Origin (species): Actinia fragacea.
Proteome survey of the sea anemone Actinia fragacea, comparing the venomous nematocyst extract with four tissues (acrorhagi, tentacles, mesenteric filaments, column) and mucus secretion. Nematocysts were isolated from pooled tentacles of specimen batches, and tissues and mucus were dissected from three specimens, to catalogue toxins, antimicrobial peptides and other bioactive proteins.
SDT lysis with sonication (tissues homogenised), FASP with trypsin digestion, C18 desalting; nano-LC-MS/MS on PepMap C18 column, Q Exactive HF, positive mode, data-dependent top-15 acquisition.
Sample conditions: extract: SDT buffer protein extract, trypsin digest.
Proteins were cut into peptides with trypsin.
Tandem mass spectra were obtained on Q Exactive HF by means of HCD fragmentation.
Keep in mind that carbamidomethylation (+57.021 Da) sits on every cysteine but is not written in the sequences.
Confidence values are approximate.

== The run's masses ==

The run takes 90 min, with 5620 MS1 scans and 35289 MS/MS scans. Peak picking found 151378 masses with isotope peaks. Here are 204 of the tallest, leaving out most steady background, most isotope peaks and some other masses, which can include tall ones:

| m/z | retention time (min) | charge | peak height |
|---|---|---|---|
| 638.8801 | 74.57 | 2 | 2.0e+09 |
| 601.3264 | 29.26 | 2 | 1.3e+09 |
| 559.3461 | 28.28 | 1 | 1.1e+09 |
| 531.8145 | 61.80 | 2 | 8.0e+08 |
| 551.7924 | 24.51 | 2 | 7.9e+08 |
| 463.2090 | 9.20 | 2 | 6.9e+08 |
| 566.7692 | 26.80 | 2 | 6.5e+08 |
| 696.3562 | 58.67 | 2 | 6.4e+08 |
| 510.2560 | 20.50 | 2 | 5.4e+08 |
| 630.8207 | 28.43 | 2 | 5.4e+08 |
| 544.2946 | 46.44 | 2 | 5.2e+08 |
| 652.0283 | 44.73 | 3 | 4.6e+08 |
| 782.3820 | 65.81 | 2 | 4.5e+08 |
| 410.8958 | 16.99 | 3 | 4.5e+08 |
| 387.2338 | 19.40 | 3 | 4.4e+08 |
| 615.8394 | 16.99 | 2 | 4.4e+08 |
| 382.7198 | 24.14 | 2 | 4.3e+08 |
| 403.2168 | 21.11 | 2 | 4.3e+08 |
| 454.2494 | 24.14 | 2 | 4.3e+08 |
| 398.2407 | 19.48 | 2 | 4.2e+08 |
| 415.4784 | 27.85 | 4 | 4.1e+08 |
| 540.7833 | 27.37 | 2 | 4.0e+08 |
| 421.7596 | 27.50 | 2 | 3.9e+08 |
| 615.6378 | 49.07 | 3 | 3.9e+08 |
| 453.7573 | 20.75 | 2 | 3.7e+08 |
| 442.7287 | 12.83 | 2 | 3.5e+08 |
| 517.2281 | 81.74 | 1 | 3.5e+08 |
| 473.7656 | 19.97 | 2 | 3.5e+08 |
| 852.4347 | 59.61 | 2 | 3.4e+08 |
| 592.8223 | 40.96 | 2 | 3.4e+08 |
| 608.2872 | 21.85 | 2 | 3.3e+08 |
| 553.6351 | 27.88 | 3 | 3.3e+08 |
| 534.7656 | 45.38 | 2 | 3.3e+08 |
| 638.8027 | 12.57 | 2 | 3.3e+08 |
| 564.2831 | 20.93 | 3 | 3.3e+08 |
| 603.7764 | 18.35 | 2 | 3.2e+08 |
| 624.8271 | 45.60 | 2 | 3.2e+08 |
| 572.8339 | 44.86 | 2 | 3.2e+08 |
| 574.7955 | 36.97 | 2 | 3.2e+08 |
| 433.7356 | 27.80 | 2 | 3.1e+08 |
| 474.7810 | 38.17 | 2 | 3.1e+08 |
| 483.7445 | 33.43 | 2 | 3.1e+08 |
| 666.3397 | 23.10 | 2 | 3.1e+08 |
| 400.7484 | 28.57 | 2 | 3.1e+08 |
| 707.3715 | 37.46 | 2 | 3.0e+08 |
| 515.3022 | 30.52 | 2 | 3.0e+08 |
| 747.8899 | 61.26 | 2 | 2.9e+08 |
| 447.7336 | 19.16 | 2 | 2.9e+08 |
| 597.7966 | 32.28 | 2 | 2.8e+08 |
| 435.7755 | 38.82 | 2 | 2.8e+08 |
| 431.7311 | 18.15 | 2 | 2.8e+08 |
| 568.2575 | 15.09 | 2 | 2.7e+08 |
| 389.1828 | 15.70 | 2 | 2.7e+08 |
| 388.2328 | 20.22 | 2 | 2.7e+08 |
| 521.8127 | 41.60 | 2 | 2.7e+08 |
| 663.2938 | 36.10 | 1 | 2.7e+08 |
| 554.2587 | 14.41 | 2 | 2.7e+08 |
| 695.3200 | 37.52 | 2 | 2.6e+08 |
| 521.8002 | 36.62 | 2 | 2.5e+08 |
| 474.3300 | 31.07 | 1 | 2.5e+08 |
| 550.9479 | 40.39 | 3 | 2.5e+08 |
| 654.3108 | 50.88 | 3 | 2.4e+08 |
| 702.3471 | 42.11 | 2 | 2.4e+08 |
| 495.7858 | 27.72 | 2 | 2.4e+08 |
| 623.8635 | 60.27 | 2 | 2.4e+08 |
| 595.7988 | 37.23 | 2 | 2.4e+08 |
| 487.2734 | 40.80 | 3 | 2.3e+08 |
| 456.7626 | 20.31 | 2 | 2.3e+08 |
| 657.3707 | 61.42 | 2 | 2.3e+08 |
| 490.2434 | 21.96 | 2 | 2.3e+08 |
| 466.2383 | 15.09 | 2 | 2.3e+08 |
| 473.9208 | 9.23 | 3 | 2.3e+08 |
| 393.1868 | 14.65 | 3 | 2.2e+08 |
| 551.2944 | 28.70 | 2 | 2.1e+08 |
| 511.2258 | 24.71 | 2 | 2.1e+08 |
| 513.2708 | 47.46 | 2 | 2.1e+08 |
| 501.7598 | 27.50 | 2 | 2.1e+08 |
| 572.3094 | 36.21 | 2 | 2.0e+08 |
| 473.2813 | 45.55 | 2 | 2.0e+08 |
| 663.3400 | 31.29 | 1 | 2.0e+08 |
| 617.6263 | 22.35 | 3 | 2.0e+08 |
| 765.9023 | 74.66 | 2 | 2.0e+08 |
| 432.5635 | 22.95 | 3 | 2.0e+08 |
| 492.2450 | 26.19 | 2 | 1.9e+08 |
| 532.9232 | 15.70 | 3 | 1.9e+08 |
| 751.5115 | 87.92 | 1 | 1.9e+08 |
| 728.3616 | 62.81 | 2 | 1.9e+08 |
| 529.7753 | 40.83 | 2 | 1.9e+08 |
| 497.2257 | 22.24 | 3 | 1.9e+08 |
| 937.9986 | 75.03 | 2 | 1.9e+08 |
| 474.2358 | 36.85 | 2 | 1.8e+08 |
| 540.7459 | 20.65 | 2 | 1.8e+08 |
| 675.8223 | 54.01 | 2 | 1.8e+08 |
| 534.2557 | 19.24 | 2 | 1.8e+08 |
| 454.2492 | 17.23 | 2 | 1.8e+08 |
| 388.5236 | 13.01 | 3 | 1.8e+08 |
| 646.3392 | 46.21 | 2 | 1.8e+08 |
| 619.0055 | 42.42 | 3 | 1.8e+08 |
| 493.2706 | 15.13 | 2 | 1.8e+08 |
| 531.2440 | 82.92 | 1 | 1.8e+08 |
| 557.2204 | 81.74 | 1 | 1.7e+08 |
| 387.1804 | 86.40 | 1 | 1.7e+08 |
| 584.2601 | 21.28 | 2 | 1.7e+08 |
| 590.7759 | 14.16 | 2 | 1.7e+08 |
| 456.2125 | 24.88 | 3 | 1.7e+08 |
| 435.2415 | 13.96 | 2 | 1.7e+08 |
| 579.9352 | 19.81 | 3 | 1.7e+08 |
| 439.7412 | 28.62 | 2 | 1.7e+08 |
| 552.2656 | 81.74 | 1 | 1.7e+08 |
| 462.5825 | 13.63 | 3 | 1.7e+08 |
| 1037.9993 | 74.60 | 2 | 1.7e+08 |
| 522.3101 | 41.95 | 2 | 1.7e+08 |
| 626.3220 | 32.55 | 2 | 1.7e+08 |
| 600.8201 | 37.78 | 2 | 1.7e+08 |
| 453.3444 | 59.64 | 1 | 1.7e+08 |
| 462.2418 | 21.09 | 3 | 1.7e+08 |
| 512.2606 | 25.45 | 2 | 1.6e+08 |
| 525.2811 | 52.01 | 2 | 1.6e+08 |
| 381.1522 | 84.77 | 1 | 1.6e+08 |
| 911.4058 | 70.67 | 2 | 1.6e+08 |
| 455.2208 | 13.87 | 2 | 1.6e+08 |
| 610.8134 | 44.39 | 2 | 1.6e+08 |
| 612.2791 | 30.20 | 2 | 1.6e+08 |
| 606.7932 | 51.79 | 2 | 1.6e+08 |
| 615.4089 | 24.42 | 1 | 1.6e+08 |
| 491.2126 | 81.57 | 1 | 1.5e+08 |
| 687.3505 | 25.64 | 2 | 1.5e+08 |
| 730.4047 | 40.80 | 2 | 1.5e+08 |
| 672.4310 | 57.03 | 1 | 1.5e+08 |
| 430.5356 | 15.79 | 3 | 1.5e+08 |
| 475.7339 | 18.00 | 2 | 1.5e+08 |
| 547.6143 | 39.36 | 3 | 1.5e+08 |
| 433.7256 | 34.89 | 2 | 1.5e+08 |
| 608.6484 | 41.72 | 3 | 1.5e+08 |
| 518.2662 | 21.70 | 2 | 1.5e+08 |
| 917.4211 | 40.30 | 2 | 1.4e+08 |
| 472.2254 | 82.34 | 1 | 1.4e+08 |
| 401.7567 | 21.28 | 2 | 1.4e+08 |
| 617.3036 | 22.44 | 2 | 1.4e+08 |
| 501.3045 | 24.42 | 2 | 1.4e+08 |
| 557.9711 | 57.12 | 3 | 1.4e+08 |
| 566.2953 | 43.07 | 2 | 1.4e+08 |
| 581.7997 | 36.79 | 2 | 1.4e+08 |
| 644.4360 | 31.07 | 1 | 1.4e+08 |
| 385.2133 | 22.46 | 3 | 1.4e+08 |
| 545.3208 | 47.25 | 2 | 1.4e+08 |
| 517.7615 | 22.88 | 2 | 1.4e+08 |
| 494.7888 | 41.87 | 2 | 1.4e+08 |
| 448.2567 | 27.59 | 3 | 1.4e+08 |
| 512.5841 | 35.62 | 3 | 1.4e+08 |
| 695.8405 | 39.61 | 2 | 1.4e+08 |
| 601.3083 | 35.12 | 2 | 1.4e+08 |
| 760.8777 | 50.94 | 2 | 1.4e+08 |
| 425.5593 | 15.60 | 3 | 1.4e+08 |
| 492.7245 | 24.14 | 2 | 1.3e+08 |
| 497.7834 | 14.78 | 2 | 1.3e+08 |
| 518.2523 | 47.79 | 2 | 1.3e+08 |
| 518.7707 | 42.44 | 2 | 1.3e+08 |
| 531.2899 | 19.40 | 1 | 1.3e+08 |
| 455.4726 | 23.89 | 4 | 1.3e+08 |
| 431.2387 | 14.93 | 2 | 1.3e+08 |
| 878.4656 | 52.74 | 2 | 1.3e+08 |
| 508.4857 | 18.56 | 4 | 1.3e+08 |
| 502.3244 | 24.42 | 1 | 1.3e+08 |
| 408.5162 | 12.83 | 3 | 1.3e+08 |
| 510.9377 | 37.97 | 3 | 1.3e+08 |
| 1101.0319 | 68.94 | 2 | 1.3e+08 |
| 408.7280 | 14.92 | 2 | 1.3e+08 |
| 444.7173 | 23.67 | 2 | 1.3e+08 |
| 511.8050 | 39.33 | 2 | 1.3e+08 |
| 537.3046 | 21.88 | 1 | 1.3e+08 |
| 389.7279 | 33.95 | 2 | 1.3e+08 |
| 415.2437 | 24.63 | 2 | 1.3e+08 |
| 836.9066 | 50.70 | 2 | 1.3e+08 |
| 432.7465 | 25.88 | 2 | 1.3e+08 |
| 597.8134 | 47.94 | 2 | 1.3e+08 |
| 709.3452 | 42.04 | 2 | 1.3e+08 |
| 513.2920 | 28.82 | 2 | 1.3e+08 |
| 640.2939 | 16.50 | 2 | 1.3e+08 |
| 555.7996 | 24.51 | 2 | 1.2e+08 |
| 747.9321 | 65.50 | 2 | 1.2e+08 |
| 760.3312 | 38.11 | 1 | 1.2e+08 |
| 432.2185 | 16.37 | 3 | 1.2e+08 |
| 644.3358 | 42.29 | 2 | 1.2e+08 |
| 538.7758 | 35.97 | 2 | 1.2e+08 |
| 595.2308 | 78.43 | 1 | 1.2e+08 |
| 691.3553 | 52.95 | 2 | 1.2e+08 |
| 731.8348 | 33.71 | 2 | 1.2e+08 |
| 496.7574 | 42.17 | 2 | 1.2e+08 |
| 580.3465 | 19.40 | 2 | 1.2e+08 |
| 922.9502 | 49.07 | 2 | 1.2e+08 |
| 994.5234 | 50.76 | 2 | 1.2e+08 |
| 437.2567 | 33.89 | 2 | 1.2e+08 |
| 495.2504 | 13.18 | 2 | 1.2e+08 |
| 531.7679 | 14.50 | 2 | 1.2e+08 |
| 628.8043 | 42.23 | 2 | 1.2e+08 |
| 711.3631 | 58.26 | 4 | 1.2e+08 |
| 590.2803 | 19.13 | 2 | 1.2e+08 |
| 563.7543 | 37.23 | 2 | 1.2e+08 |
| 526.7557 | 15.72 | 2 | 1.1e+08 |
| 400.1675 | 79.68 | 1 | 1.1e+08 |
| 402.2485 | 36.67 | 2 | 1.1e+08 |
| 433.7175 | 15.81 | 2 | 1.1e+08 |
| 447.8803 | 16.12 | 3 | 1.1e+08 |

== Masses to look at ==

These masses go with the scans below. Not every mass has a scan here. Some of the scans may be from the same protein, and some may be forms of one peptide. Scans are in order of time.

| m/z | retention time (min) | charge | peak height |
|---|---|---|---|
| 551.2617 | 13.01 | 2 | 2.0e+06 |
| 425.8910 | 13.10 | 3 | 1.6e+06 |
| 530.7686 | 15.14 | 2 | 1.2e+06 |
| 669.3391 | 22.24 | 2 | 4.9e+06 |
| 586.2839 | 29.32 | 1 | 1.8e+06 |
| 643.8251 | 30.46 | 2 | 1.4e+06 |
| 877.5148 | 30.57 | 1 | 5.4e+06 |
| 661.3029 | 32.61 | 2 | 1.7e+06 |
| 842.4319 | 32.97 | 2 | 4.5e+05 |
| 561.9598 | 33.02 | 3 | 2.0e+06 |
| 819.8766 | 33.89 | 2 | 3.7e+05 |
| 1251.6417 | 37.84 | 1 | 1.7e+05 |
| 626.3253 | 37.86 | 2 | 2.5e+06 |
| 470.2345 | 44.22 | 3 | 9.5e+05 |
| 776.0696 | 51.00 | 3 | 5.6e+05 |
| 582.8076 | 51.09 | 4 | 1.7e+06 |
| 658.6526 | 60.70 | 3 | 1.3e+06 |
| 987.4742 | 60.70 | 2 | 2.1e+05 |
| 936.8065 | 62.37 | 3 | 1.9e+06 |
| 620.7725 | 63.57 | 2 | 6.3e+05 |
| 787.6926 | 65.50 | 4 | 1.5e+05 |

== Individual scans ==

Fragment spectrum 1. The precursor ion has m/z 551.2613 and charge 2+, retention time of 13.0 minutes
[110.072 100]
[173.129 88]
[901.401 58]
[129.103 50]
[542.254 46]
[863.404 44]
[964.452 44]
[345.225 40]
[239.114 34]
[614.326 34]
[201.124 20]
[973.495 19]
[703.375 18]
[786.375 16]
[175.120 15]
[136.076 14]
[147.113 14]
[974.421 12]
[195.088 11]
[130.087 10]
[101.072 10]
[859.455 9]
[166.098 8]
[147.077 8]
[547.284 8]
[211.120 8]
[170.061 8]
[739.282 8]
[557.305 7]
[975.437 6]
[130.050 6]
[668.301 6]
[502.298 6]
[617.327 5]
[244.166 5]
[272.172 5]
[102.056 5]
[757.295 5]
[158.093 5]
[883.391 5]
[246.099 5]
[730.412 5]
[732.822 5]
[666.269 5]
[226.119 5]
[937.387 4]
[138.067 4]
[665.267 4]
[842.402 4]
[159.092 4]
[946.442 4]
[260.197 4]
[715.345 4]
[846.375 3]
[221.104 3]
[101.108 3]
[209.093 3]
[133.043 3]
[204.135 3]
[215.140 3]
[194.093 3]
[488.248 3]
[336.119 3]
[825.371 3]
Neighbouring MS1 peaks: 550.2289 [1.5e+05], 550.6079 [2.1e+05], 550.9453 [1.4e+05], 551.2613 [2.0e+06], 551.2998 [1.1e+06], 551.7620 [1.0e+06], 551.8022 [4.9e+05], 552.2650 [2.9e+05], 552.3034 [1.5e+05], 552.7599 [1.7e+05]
Ion assignments: 110.072 (Imm-H), 133.043 (Imm-C(cam)), 158.093 (y1-NH3), 175.120 (y1), 211.120 (a2), 221.104 (b2-H2O), 239.114 (b2), 345.225 (y3), 542.254 (precursor-H2O 2+), 547.284 (y5), 703.375 (y7), 739.282 (b7-H2O), 757.295 (b7), 846.375 (y8-NH3), 863.404 (y8), 946.442 (y9-H2O), 964.452 (y9)
Suggested sequence: HTCGVSDLGR
Chance of being right: 0.99
Alternatives: none close
Protein: Uncharacterized protein LOC116301202 (LOC116301202, A0A6P8IGY1, Actinia tenebrosa)

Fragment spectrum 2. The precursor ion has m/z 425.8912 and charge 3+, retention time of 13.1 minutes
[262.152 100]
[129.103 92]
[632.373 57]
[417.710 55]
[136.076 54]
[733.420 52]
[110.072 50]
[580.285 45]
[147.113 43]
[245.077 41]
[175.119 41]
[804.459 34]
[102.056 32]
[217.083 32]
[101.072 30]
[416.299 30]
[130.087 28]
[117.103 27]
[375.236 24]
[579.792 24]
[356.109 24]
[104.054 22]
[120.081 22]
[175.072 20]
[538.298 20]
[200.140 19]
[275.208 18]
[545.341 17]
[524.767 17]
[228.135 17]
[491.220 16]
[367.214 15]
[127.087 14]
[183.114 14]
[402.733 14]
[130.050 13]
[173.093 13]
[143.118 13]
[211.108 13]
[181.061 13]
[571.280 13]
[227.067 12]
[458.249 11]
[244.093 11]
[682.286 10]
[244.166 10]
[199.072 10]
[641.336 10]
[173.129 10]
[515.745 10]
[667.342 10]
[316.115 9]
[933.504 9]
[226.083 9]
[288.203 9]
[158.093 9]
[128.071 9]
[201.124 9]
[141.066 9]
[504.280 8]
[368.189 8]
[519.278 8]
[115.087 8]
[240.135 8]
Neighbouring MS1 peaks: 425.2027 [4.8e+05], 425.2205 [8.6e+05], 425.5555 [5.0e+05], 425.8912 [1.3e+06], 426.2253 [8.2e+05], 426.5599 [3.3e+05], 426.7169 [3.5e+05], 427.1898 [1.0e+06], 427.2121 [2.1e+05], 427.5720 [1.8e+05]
Ion assignments: 101.072 (Imm-Q), 102.056 (Imm-E), 129.103 (y1-H2O), 130.087 (y1-NH3), 147.113 (y1), 200.140 (a2), 211.108 (b2-NH3), 228.135 (b2), 316.115 (internal DEA), 367.214 (y6 2+), 402.733 (y7 2+), 416.299 (y3), 458.249 (y8-H2O 2+), 524.767 (y9 2+), 545.341 (y4), 579.792 (y10-H2O 2+), 580.285 (y10-NH3 2+), 632.373 (y5), 733.420 (y6), 804.459 (y7), 933.504 (y8)
Suggested sequence: VQDEATSELRK
Chance of being right: 0.99
Alternatives: none close
Protein: Shootin-1-like isoform X1 (LOC116308419, A0A6P8J4T2, Actinia tenebrosa)

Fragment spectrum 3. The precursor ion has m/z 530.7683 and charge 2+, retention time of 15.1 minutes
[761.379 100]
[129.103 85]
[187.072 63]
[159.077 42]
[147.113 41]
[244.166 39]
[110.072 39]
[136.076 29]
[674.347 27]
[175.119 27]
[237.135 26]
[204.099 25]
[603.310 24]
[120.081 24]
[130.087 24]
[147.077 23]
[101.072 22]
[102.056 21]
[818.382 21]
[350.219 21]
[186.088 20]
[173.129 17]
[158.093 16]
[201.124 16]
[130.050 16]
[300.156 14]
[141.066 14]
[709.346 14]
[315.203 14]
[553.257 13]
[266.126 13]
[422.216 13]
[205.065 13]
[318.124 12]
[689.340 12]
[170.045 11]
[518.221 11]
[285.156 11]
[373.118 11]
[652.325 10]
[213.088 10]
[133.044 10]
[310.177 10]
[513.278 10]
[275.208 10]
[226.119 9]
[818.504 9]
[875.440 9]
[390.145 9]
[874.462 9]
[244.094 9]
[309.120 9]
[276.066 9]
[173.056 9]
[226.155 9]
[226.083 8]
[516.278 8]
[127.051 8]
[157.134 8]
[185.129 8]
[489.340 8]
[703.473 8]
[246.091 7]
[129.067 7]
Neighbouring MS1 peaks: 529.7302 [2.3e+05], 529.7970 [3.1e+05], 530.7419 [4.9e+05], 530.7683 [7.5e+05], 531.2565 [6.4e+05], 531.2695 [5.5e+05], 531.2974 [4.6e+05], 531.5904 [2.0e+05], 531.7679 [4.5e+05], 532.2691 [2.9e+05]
Ion assignments: 129.103 (y1-H2O), 130.087 (y1-NH3), 147.113 (y1), 159.077 (a2), 187.072 (b2), 226.155 (y2-H2O), 244.166 (y2), 300.156 (b3), 315.203 (y3), 516.278 (y5), 603.310 (y6), 674.347 (y7), 761.379 (y8), 874.462 (y9)
Suggested sequence: DAISASSNAPK
Chance of being right: 0.99
Alternatives: none close
Protein: Acyl-CoA-binding domain-containing protein 6 (LOC116296912, A0A6P8I758, Actinia tenebrosa)

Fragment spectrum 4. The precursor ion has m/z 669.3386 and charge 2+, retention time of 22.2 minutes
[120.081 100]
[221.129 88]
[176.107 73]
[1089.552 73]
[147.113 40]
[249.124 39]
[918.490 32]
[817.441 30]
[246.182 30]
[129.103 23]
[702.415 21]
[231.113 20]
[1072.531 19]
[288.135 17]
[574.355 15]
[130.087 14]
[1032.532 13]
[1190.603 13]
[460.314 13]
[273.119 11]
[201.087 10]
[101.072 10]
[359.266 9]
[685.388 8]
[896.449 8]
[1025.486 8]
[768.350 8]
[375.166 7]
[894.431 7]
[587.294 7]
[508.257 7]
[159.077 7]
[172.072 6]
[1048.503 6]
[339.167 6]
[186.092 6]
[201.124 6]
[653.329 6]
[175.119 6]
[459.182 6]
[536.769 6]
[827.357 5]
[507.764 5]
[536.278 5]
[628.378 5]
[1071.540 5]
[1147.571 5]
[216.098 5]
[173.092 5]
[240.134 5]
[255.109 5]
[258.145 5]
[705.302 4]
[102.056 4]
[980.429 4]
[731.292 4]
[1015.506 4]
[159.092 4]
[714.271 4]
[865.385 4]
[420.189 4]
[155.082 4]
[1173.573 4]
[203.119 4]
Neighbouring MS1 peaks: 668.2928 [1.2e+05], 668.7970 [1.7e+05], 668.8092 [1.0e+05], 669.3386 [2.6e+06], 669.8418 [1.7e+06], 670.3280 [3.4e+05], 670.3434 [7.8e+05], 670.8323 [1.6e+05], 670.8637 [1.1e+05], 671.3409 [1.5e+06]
Ion assignments: 101.072 (Imm-Q), 120.081 (Imm-F), 129.103 (y1-H2O), 130.087 (y1-NH3), 147.113 (y1), 159.077 (internal TG), 172.072 (internal GN), 216.098 (internal NT), 221.129 (a2), 231.113 (b2-H2O), 246.182 (y2), 249.124 (b2), 255.109 (internal TGN-H2O), 273.119 (internal TGN), 288.135 (b3-H2O), 359.266 (y3), 420.189 (b4), 459.182 (internal NTDQ), 460.314 (y4), 507.764 (y9-H2O 2+), 508.257 (y9-NH3 2+), 536.278 (y10-H2O 2+), 536.769 (y10-NH3 2+), 574.355 (y5), 587.294 (y11-NH3 2+), 685.388 (y6-NH3), 702.415 (y6), 817.441 (y7), 918.490 (y8), 1015.506 (y9-NH3), 1032.532 (y9), 1071.540 (y10-H2O), 1072.531 (y10-NH3), 1089.552 (y10), 1190.603 (y11)
Suggested sequence: FTGNTDQNTIVK
Chance of being right: 0.99
Alternatives: none close
Protein: Uncharacterized protein LOC116286842 (LOC116286842, A0A6P8GYK1, Actinia tenebrosa)

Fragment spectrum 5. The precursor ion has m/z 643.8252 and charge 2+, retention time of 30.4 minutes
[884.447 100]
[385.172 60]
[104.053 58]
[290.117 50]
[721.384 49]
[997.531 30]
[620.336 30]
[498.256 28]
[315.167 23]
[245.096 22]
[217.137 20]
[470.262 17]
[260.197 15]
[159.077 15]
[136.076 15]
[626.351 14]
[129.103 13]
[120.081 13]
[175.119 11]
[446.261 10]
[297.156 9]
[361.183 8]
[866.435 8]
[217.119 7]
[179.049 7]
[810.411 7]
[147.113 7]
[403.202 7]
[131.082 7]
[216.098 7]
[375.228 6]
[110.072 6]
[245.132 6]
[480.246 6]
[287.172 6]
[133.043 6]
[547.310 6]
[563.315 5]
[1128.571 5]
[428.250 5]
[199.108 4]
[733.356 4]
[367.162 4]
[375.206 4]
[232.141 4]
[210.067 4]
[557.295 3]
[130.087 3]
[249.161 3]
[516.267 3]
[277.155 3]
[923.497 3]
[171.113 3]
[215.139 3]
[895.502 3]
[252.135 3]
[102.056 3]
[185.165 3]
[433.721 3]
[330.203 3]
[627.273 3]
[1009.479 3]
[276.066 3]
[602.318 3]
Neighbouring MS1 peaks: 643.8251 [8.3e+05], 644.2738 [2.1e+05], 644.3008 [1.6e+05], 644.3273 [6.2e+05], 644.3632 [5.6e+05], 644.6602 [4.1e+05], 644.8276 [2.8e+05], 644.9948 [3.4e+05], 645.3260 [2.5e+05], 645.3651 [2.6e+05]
Ion assignments: 104.053 (Imm-M), 131.082 (a2), 136.076 (Imm-Y), 159.077 (b2), 175.119 (y1), 217.137 (internal MI-CO), 245.132 (internal MI), 249.161 (internal IY-CO), 277.155 (internal IY), 290.117 (b3), 375.206 (a4), 403.202 (b4), 433.721 (y8-H2O 2+), 563.315 (y5), 620.336 (y6), 721.384 (y7), 866.435 (y8-H2O), 884.447 (y8), 997.531 (y9), 1128.571 (y10)
Suggested sequence: SAMIYTGSTTVR
Chance of being right: 0.99
Alternatives: none close
Protein: Uncharacterized protein LOC116307616 (LOC116307616, A0A6P8JA98, Actinia tenebrosa)

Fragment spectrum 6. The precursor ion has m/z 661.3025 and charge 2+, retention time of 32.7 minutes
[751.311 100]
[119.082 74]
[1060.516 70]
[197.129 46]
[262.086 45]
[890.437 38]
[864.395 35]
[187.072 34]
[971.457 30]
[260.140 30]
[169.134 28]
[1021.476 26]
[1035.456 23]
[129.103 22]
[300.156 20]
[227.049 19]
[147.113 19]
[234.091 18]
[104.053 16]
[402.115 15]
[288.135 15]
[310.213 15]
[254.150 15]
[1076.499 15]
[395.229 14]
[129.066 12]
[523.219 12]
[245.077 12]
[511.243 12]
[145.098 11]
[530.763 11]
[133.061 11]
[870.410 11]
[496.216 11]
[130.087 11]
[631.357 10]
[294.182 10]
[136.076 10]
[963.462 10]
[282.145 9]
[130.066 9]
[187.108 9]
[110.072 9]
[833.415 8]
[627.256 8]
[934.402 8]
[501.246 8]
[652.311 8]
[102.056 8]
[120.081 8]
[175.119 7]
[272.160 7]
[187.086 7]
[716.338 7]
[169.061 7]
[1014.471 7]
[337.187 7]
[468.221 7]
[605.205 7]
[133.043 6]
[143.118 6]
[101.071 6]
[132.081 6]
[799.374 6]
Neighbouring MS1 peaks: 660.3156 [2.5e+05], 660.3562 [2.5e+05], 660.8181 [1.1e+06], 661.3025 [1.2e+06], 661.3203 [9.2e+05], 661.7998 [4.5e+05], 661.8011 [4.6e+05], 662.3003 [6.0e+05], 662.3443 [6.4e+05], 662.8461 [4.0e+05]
Ion assignments: 102.056 (Imm-E), 104.053 (Imm-M), 129.103 (y1-H2O), 130.087 (y1-NH3), 133.043 (Imm-C(cam)), 147.113 (y1), 234.091 (a2), 262.086 (b2), 310.213 (internal PVL), 523.219 (y4), 530.763 (y9 2+), 605.205 (internal PMSCE), 751.311 (y6), 799.374 (b7), 864.395 (y7), 963.462 (y8), 1060.516 (y9)
Suggested sequence: TCPVLPMSCEK
Chance of being right: 0.99
Alternatives: none close
Protein: Uncharacterized protein LOC116296511 (LOC116296511, A0A6P8HYL2, Actinia tenebrosa)

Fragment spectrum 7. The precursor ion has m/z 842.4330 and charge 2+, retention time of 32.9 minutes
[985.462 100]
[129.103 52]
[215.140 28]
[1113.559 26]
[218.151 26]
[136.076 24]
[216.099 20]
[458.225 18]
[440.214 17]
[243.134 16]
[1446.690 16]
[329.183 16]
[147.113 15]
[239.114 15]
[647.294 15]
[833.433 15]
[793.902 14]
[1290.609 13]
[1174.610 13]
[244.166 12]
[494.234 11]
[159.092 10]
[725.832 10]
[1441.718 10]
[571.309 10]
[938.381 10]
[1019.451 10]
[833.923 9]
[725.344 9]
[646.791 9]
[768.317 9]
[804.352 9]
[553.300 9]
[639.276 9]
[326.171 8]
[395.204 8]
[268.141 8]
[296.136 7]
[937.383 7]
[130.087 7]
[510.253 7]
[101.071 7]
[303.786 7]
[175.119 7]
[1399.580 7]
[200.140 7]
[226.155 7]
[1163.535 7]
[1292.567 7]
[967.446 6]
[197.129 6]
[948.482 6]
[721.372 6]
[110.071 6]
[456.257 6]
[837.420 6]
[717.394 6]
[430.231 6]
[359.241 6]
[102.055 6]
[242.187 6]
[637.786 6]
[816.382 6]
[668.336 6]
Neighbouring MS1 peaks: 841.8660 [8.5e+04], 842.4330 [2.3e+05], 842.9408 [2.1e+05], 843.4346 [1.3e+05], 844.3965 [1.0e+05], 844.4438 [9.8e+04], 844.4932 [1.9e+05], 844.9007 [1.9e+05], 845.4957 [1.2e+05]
Ion assignments: 102.055 (a1), 129.103 (y1-H2O), 130.087 (y1-NH3), 136.076 (Imm-Y), 147.113 (y1), 200.140 (y2-H2O), 215.140 (a2), 216.099 (internal TN), 218.151 (y2), 226.155 (internal KP), 242.187 (internal LK), 243.134 (b2), 326.171 (b3-H2O), 329.183 (y3-H2O), 430.231 (a4), 440.214 (b4-H2O), 458.225 (b4), 510.253 (y4), 553.300 (b5-H2O), 571.309 (b5), 639.276 (internal PYTNY), 721.372 (y12 2+), 725.344 (y6), 768.317 (internal PYTNYE), 833.433 (precursor-H2O 2+), 833.923 (precursor-NH3 2+), 967.446 (y8-H2O), 985.462 (y8), 1113.559 (y9), 1174.610 (b10), 1441.718 (y12)
Suggested sequence: EITNLKPYTNYEAK
Chance of being right: 0.99
Alternatives: none close
Protein: Uncharacterized protein LOC116286842 (LOC116286842, A0A6P8GYK1, Actinia tenebrosa)
Probably co-isolated: THGVSAINEAACDIAR, charge 2, m/z 842.91; its peaks: 175.119 (y1), 239.114 (b2), 296.136 (b3), 359.241 (y3), 395.204 (b4), 1290.609 (y12)

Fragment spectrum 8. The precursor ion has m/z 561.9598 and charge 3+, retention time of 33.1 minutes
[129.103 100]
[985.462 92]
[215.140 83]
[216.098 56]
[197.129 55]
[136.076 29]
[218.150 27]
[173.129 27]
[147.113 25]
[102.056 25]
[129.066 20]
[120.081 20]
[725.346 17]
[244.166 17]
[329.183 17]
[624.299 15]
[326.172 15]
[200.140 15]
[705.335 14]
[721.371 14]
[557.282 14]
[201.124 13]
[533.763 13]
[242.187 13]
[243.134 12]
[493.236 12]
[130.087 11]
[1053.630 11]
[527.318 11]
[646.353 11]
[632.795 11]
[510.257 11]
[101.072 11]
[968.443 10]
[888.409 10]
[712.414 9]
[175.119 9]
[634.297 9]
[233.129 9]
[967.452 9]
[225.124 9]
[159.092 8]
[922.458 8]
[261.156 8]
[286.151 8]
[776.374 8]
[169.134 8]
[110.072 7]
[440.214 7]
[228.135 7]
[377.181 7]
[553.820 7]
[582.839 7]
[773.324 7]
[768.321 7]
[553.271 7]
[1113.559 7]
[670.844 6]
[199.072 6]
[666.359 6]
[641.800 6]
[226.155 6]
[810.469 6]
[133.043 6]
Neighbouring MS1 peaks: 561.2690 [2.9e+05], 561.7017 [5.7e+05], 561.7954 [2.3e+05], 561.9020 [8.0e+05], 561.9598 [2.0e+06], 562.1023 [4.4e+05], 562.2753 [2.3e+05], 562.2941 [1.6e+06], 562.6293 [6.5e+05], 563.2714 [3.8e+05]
Same neutral mass as scan 7, in a different charge state and at about the same time. Recurring here: that scan's b2, y1, y2, y4, y6, y8, y9 and y12 2+.
Ion assignments: 102.056 (a1), 129.103 (y1-H2O), 130.087 (y1-NH3), 136.076 (Imm-Y), 147.113 (y1), 200.140 (y2-H2O), 201.124 (y2-NH3), 215.140 (a2), 216.098 (internal TN), 218.150 (y2), 225.124 (b2-H2O), 226.155 (internal KP), 228.135 (internal NL), 242.187 (internal LK), 243.134 (b2), 326.172 (b3-H2O), 329.183 (y3-H2O), 440.214 (b4-H2O), 493.236 (y8 2+), 510.257 (y4), 557.282 (y9 2+), 624.299 (y5), 670.844 (y11 2+), 721.371 (y12 2+), 725.346 (y6), 768.321 (internal PYTNYE), 888.409 (y7), 967.452 (y8-H2O), 968.443 (y8-NH3), 985.462 (y8), 1113.559 (y9)
Suggested sequence: EITNLKPYTNYEAK
Chance of being right: 0.99
Alternatives: none close
Protein: Uncharacterized protein LOC116286842 (LOC116286842, A0A6P8GYK1, Actinia tenebrosa)
Probably co-isolated: THGVSAINEAACDIAR, charge 3, m/z 562.28; its peaks: 175.119 (y1), 553.271 (b6), 634.297 (y5), 666.359 (b7), 705.335 (y6), 776.374 (y7)

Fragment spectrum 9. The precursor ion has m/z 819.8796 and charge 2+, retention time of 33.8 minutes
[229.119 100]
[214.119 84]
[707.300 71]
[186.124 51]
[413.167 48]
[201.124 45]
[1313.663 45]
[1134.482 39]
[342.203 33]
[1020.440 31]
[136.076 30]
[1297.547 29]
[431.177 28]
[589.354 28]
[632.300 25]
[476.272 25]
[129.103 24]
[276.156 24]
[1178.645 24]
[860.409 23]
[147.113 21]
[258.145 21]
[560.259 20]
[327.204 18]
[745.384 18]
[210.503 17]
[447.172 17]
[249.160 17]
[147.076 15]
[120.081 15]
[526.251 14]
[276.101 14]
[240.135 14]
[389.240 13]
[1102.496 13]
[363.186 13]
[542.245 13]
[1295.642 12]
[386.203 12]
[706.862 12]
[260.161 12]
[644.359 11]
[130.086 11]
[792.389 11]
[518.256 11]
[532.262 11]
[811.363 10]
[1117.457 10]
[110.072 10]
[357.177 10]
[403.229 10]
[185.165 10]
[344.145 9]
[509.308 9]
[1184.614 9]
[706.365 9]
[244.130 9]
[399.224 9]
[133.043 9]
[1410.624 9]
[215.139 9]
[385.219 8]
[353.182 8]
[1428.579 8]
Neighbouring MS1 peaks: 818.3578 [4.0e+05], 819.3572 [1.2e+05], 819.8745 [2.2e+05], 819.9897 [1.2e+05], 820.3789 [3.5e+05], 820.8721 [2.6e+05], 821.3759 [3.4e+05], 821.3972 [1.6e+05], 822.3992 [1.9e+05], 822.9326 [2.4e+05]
Ion assignments: 129.103 (y1-H2O), 130.086 (y1-NH3), 133.043 (Imm-C(cam)), 136.076 (Imm-Y), 147.113 (y1), 201.124 (a2), 229.119 (b2), 258.145 (y2-NH3), 342.203 (b3), 385.219 (y3-H2O), 386.203 (y3-NH3), 403.229 (y3), 518.256 (y4), 632.300 (y5), 745.384 (y6), 811.363 (precursor-NH3 2+), 860.409 (y7), 1020.440 (y8), 1117.457 (y9-NH3), 1134.482 (y9), 1297.547 (y10), 1410.624 (y11)
Suggested sequence: VELYNCDINDQQK
Chance of being right: 0.99
Alternatives: none close
Protein: Uncharacterized protein LOC116301202 (LOC116301202, A0A6P8IGY1, Actinia tenebrosa)

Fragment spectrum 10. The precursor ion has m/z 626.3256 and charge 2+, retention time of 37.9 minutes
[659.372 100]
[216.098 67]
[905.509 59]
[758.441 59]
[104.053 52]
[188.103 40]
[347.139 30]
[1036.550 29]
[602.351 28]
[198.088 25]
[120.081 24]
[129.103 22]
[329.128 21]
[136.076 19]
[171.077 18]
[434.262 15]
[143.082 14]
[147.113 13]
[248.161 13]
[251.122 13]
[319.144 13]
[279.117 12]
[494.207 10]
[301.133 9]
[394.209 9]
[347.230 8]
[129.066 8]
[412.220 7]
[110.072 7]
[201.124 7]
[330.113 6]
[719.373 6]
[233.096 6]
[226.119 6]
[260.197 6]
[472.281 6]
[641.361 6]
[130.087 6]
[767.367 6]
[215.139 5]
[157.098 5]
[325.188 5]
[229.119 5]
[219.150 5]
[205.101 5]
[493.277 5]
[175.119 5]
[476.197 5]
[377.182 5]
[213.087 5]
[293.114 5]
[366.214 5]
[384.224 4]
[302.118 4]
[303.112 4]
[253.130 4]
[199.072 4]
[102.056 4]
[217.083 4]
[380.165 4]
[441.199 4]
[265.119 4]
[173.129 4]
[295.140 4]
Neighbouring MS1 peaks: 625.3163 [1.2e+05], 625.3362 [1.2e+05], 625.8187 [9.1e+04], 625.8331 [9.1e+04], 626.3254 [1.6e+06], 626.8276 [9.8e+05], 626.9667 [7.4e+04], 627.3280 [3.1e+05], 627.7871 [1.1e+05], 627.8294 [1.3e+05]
Ion assignments: 104.053 (Imm-M), 120.081 (Imm-F), 129.103 (y1-H2O), 130.087 (y1-NH3), 147.113 (y1), 157.098 (internal VG), 173.129 (internal VT-CO), 188.103 (a2), 198.088 (b2-H2O), 199.072 (b2-NH3), 201.124 (internal VT), 205.101 (internal TM-CO), 216.098 (b2), 226.119 (internal GPA), 233.096 (internal TM), 248.161 (y2), 251.122 (internal MF-CO), 279.117 (internal MF), 319.144 (a3), 325.188 (internal VGPA), 329.128 (b3-H2O), 330.113 (b3-NH3), 347.139 (b3), 347.230 (y3), 380.165 (internal TMF), 434.262 (y4), 476.197 (b4-H2O), 494.207 (b4), 602.351 (y6), 641.361 (y7-H2O), 659.372 (y7), 758.441 (y8), 905.509 (y9), 1036.550 (y10)
Suggested sequence: NTMFVGPASVTK
Chance of being right: 0.99
Alternatives: none close
Protein: Uncharacterized protein LOC116286842 (LOC116286842, A0A6P8GYK1, Actinia tenebrosa)

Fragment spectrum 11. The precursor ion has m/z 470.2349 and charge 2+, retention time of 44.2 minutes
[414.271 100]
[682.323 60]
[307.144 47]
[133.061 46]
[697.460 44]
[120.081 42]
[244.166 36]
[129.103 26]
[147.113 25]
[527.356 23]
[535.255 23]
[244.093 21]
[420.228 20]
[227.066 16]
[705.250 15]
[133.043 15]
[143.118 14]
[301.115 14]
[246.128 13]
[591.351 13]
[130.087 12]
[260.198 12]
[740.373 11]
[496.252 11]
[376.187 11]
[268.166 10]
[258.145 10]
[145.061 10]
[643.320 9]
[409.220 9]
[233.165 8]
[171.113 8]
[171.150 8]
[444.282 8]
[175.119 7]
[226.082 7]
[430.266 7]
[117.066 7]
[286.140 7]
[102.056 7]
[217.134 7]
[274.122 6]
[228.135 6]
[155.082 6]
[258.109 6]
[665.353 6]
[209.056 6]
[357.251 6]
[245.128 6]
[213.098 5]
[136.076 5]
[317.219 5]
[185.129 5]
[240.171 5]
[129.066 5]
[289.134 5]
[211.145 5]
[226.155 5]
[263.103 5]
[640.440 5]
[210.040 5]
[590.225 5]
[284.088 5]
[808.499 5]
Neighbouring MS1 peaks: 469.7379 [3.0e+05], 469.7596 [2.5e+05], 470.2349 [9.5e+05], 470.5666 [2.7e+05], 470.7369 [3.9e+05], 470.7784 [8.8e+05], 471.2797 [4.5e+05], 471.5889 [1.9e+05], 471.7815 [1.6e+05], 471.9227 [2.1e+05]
Ion assignments: 102.056 (Imm-E), 120.081 (Imm-F), 129.103 (y1-H2O), 130.087 (y1-NH3), 133.043 (Imm-C(cam)), 147.113 (y1), 258.145 (b2), 289.134 (y2-H2O), 307.144 (y2), 376.187 (internal FEV), 535.255 (y4), 682.323 (y5)
Suggested sequence: KEFEVCK
Chance of being right: 0.25
Alternatives: QIYDCLK [0.05]; other [0.70]
The evidence is split between these peptides.
Protein: glycogenin glucosyltransferase (LOC116295653, A0A6P8I3C6, Actinia tenebrosa), if the peptide is right
Probably co-isolated: DQGIIPGIK, charge 2, m/z 470.78; its peaks: 244.093 (b2), 260.198 (y2), 301.115 (b3), 317.219 (y3), 414.271 (y4), 527.356 (y5), 640.440 (y6), 697.460 (y7)

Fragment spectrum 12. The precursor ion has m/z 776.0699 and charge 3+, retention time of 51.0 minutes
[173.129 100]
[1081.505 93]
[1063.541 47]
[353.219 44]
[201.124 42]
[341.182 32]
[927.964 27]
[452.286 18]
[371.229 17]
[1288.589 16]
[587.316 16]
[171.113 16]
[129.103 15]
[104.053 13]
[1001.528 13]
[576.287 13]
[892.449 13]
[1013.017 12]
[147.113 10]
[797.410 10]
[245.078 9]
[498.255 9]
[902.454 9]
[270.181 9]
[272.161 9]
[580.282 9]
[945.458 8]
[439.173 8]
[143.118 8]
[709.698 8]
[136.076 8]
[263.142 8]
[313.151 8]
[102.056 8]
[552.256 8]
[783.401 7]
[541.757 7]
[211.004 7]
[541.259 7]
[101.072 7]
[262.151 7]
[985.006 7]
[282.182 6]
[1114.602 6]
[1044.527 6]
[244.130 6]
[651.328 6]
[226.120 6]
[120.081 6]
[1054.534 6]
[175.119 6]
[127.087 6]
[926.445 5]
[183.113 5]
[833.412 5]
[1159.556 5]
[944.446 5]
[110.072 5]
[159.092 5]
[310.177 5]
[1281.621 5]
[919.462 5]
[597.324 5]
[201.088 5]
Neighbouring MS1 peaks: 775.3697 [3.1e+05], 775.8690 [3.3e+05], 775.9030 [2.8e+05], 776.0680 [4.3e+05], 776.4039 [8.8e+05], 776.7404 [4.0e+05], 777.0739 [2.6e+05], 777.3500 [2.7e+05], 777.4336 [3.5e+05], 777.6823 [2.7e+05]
Ion assignments: 101.072 (Imm-Q), 129.103 (y1-H2O), 136.076 (Imm-Y), 143.118 (internal GI-CO), 147.113 (y1), 159.092 (Imm-W), 171.113 (internal GI), 173.129 (a2), 183.113 (b2-H2O), 201.124 (b2), 244.130 (internal DK), 272.161 (internal TGI), 310.177 (y2), 341.182 (b4-H2O), 371.229 (internal VTGI), 498.255 (y4), 597.324 (y5), 783.401 (y6), 833.412 (y14-NH3 2+), 892.449 (y15 2+), 927.964 (y16 2+), 1013.017 (y18 2+), 1063.541 (y19 2+)
Suggested sequence: TVTGIATQGDKDLDKWVTSYK
Chance of being right: 0.90
Alternatives: none close
Protein: Uncharacterized protein LOC116286842 (LOC116286842, A0A6P8GYK1, Actinia tenebrosa)

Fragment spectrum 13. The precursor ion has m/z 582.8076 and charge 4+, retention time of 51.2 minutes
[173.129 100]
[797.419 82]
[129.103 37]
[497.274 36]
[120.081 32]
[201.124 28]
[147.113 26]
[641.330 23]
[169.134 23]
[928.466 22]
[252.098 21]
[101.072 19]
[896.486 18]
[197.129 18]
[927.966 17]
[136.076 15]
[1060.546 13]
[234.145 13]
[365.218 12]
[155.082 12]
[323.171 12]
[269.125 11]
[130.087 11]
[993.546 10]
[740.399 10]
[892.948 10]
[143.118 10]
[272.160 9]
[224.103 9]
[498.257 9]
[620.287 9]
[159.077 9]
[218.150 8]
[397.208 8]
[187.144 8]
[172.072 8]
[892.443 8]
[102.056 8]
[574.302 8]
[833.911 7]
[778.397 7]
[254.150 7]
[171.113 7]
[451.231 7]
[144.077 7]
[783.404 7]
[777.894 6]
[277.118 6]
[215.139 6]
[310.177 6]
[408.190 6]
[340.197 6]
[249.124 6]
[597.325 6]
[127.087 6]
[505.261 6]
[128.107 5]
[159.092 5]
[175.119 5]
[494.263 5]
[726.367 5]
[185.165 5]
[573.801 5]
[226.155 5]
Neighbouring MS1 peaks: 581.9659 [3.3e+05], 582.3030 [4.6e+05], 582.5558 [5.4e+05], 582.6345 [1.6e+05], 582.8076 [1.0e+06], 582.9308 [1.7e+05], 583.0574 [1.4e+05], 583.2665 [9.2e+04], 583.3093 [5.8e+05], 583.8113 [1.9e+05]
Ion assignments: 101.072 (Imm-Q), 129.103 (y1-H2O), 130.087 (y1-NH3), 136.076 (Imm-Y), 147.113 (y1), 159.092 (Imm-W), 173.129 (a2), 201.124 (b2), 254.150 (internal TGI-H2O), 272.160 (internal TGI), 310.177 (y2), 397.208 (y3), 498.257 (y4), 597.325 (y5), 777.894 (y13 2+), 778.397 (y13 2+ isotope), 783.404 (y6), 892.443 (y15 2+), 892.948 (y15 2+ isotope), 927.966 (y16 2+), 928.466 (y16 2+ isotope)
Suggested sequence: TVTGIATQGDKDLDKWVTSYK picked at isotope +2
Chance of being right: 0.99
Alternatives: none close
Protein: Uncharacterized protein LOC116286842 (LOC116286842, A0A6P8GYK1, Actinia tenebrosa)

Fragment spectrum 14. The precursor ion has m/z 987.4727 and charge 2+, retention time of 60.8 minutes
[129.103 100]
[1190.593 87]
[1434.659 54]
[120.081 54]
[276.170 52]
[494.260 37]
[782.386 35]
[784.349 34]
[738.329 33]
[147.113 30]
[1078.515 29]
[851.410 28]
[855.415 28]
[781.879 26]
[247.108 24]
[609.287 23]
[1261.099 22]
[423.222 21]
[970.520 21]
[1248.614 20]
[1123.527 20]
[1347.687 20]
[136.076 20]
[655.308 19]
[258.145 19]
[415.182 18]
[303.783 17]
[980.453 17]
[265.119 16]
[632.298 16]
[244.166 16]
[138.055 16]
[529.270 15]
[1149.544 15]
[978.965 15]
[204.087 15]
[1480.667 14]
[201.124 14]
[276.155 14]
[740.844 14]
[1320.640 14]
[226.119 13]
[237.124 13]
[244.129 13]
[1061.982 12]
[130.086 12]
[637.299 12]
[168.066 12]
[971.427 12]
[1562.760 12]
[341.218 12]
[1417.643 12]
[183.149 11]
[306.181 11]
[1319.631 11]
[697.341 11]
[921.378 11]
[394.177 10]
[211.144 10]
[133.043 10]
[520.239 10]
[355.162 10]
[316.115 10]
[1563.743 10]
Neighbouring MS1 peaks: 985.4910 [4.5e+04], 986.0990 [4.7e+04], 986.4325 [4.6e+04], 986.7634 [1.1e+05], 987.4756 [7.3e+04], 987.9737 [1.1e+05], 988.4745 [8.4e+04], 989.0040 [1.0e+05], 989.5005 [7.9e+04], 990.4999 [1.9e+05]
Ion assignments: 120.081 (Imm-F), 129.103 (y1-H2O), 130.086 (y1-NH3), 136.076 (Imm-Y), 147.113 (y1), 183.149 (internal PL-CO), 211.144 (internal PL), 237.124 (a2), 244.129 (internal KD), 247.108 (b2-H2O), 258.145 (y2-H2O), 265.119 (b2), 276.155 (y2), 276.170 (internal FK), 316.115 (internal EDA), 394.177 (b3-H2O), 423.222 (y3), 494.260 (y4), 520.239 (internal FKDE), 609.287 (y5), 637.299 (b5-H2O), 655.308 (b5), 697.341 (internal PLEIED), 738.329 (y6), 740.844 (b12 2+), 781.879 (y13 2+), 782.386 (y13 2+ isotope), 784.349 (b6), 851.410 (y7), 855.415 (y14 2+), 978.965 (precursor-NH3 2+), 980.453 (y8), 1123.527 (b9), 1190.593 (y10), 1319.631 (y11), 1320.640 (y11 isotope), 1417.643 (y12-NH3), 1434.659 (y12), 1480.667 (b12), 1562.760 (y13)
Suggested sequence: YTFKDEPLEIEDAFEK
Chance of being right: 0.99
Alternatives: none close
Protein: Chloride intracellular channel exc-4-like (LOC116305270, A0A6P8IYY3, Actinia tenebrosa)

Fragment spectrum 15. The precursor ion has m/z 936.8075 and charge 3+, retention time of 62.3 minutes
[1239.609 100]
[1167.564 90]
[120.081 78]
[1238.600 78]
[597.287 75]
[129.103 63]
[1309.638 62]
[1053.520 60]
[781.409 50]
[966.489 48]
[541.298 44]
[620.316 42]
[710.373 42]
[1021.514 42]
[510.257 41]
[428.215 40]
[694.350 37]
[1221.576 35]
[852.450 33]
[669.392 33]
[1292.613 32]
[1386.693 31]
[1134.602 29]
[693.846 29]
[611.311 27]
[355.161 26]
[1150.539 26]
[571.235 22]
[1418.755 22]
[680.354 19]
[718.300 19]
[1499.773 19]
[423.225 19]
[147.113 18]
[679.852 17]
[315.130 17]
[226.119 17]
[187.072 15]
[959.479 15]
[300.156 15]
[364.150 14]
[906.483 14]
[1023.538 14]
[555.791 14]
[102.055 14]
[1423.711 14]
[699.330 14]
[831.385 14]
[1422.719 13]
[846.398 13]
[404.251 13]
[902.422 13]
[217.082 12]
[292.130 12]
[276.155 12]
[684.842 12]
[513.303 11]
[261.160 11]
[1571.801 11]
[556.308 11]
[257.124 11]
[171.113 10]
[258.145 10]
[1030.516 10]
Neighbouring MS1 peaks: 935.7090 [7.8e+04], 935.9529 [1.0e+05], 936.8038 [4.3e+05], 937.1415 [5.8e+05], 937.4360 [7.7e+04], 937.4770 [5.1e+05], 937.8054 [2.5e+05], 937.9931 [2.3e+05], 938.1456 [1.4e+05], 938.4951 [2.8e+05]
Ion assignments: 102.055 (Imm-E), 120.081 (Imm-F), 129.103 (y1-H2O), 147.113 (y1), 171.113 (b2), 187.072 (internal GE), 217.082 (internal ES), 226.119 (internal PQ), 257.124 (internal AAN), 258.145 (y2-H2O), 261.160 (internal FL), 276.155 (y2), 300.156 (b3), 315.130 (internal GEQ), 355.161 (internal PQE), 364.150 (internal SEF), 423.225 (y3), 428.215 (b4), 510.257 (y4), 513.303 (a5), 541.298 (b5), 555.791 (b10 2+), 571.235 (internal PQESE), 597.287 (y5), 611.311 (b11-H2O 2+), 620.316 (b11 2+), 669.392 (b6), 684.842 (b12-H2O 2+), 693.846 (b12 2+), 694.350 (b12 2+ isotope), 710.373 (y6), 718.300 (internal PQESEF), 781.409 (y7), 852.450 (y8), 966.489 (y9), 1023.538 (b9), 1053.520 (y10), 1150.539 (y11-NH3), 1167.564 (y11), 1221.576 (y12-NH3), 1238.600 (y12), 1239.609 (b11), 1292.613 (y13-NH3), 1309.638 (y13), 1386.693 (b12), 1422.719 (y14), 1423.711 (y14 isotope), 1499.773 (b13)
Suggested sequence: LGEQLKPQESEFLAANSNAALSSFEK
Chance of being right: 0.99
Alternatives: none close
Protein: Protein LZIC-like (LOC116291430, A0A6P8HHN3, Actinia tenebrosa)

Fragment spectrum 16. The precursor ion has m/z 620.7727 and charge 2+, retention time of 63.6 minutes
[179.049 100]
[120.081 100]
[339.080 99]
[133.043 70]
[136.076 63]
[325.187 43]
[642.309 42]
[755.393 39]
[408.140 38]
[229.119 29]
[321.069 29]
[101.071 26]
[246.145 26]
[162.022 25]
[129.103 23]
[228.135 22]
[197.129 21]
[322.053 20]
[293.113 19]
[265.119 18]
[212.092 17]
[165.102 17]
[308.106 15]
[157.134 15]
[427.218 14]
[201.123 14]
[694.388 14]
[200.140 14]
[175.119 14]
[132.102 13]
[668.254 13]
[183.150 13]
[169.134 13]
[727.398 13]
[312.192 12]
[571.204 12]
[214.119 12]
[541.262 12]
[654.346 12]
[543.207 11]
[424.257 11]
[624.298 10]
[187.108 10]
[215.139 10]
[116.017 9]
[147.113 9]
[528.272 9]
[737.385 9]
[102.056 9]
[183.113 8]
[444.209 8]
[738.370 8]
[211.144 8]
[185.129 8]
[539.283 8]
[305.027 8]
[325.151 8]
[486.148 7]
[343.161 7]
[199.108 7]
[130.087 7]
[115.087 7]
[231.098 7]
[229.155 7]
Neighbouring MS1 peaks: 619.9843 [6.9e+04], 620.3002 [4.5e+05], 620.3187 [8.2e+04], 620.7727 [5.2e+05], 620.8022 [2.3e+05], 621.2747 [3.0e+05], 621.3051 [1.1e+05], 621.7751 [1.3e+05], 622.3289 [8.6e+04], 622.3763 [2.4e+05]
Ion assignments: none made
Suggested sequence: none found

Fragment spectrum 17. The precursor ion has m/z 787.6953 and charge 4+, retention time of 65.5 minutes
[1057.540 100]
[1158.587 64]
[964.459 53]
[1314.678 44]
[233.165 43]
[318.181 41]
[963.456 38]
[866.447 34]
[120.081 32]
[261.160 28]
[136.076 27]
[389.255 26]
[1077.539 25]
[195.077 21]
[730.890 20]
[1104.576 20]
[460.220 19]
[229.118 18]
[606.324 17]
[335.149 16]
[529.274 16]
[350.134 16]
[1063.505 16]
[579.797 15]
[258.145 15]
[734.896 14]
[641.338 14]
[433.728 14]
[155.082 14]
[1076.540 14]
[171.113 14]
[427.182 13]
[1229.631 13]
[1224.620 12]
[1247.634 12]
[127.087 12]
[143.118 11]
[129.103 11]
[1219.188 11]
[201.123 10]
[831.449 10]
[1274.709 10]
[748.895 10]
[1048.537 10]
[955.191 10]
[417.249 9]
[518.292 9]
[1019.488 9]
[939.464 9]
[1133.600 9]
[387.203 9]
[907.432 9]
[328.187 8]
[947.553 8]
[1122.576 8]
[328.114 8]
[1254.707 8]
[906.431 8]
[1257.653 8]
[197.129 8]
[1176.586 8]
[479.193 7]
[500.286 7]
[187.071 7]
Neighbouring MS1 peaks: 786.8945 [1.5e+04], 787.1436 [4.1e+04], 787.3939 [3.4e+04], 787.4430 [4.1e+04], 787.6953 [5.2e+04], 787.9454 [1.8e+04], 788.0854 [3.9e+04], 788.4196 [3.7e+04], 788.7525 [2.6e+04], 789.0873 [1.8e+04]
Ion assignments: none made
Suggested sequence: no confident match

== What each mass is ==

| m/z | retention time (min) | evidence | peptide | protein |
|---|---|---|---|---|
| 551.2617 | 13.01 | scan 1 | HTCGVSDLGR | Uncharacterized protein LOC116301202 (A0A6P8IGY1) |
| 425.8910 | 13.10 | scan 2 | VQDEATSELRK | Shootin-1-like isoform X1 (A0A6P8J4T2) |
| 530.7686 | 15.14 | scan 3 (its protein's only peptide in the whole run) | DAISASSNAPK | Acyl-CoA-binding domain-containing protein 6 (A0A6P8I758) (rests on one peptide) |
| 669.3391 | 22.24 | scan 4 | FTGNTDQNTIVK | Uncharacterized protein LOC116286842 (A0A6P8GYK1) |
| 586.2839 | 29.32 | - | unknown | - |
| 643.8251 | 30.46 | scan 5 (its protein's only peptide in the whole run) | SAMIYTGSTTVR | Uncharacterized protein LOC116307616 (A0A6P8JA98) (rests on one peptide) |
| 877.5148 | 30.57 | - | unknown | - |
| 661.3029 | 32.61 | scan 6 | TCPVLPMSCEK | Uncharacterized protein LOC116296511 (A0A6P8HYL2) |
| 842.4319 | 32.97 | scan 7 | EITNLKPYTNYEAK | Uncharacterized protein LOC116286842 (A0A6P8GYK1) |
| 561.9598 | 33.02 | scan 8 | EITNLKPYTNYEAK | Uncharacterized protein LOC116286842 (A0A6P8GYK1) |
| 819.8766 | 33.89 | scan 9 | VELYNCDINDQQK | Uncharacterized protein LOC116301202 (A0A6P8IGY1) |
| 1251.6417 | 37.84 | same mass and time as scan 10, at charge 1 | NTMFVGPASVTK | Uncharacterized protein LOC116286842 (A0A6P8GYK1) |
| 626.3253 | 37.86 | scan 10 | NTMFVGPASVTK | Uncharacterized protein LOC116286842 (A0A6P8GYK1) |
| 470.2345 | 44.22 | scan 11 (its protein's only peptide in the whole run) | KEFEVCK (only a guess) | glycogenin glucosyltransferase (A0A6P8I3C6), if the peptide is right (rests on one peptide) |
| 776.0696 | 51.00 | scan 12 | TVTGIATQGDKDLDKWVTSYK | Uncharacterized protein LOC116286842 (A0A6P8GYK1) |
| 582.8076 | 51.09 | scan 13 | TVTGIATQGDKDLDKWVTSYK picked at isotope +2 | Uncharacterized protein LOC116286842 (A0A6P8GYK1) |
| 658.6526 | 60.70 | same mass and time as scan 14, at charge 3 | YTFKDEPLEIEDAFEK | Chloride intracellular channel exc-4-like (A0A6P8IYY3) |
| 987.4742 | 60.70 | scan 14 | YTFKDEPLEIEDAFEK | Chloride intracellular channel exc-4-like (A0A6P8IYY3) |
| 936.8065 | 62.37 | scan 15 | LGEQLKPQESEFLAANSNAALSSFEK | Protein LZIC-like (A0A6P8HHN3) |
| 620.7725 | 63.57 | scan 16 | unknown | - |
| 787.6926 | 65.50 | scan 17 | unknown | - |

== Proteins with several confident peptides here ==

- Scans 1 and 9: 2 peptides of Uncharacterized protein LOC116301202 (LOC116301202, A0A6P8IGY1, Actinia tenebrosa). These scans cover residues 192-201 and 220-232 of its 431 residues.
- Scans 4, 7, 8, 10, 12 and 13: 4 peptides of Uncharacterized protein LOC116286842 (LOC116286842, A0A6P8GYK1, Actinia tenebrosa). These scans cover residues 135-146, 540-560, 686-699 and 801-812 of its 1183 residues.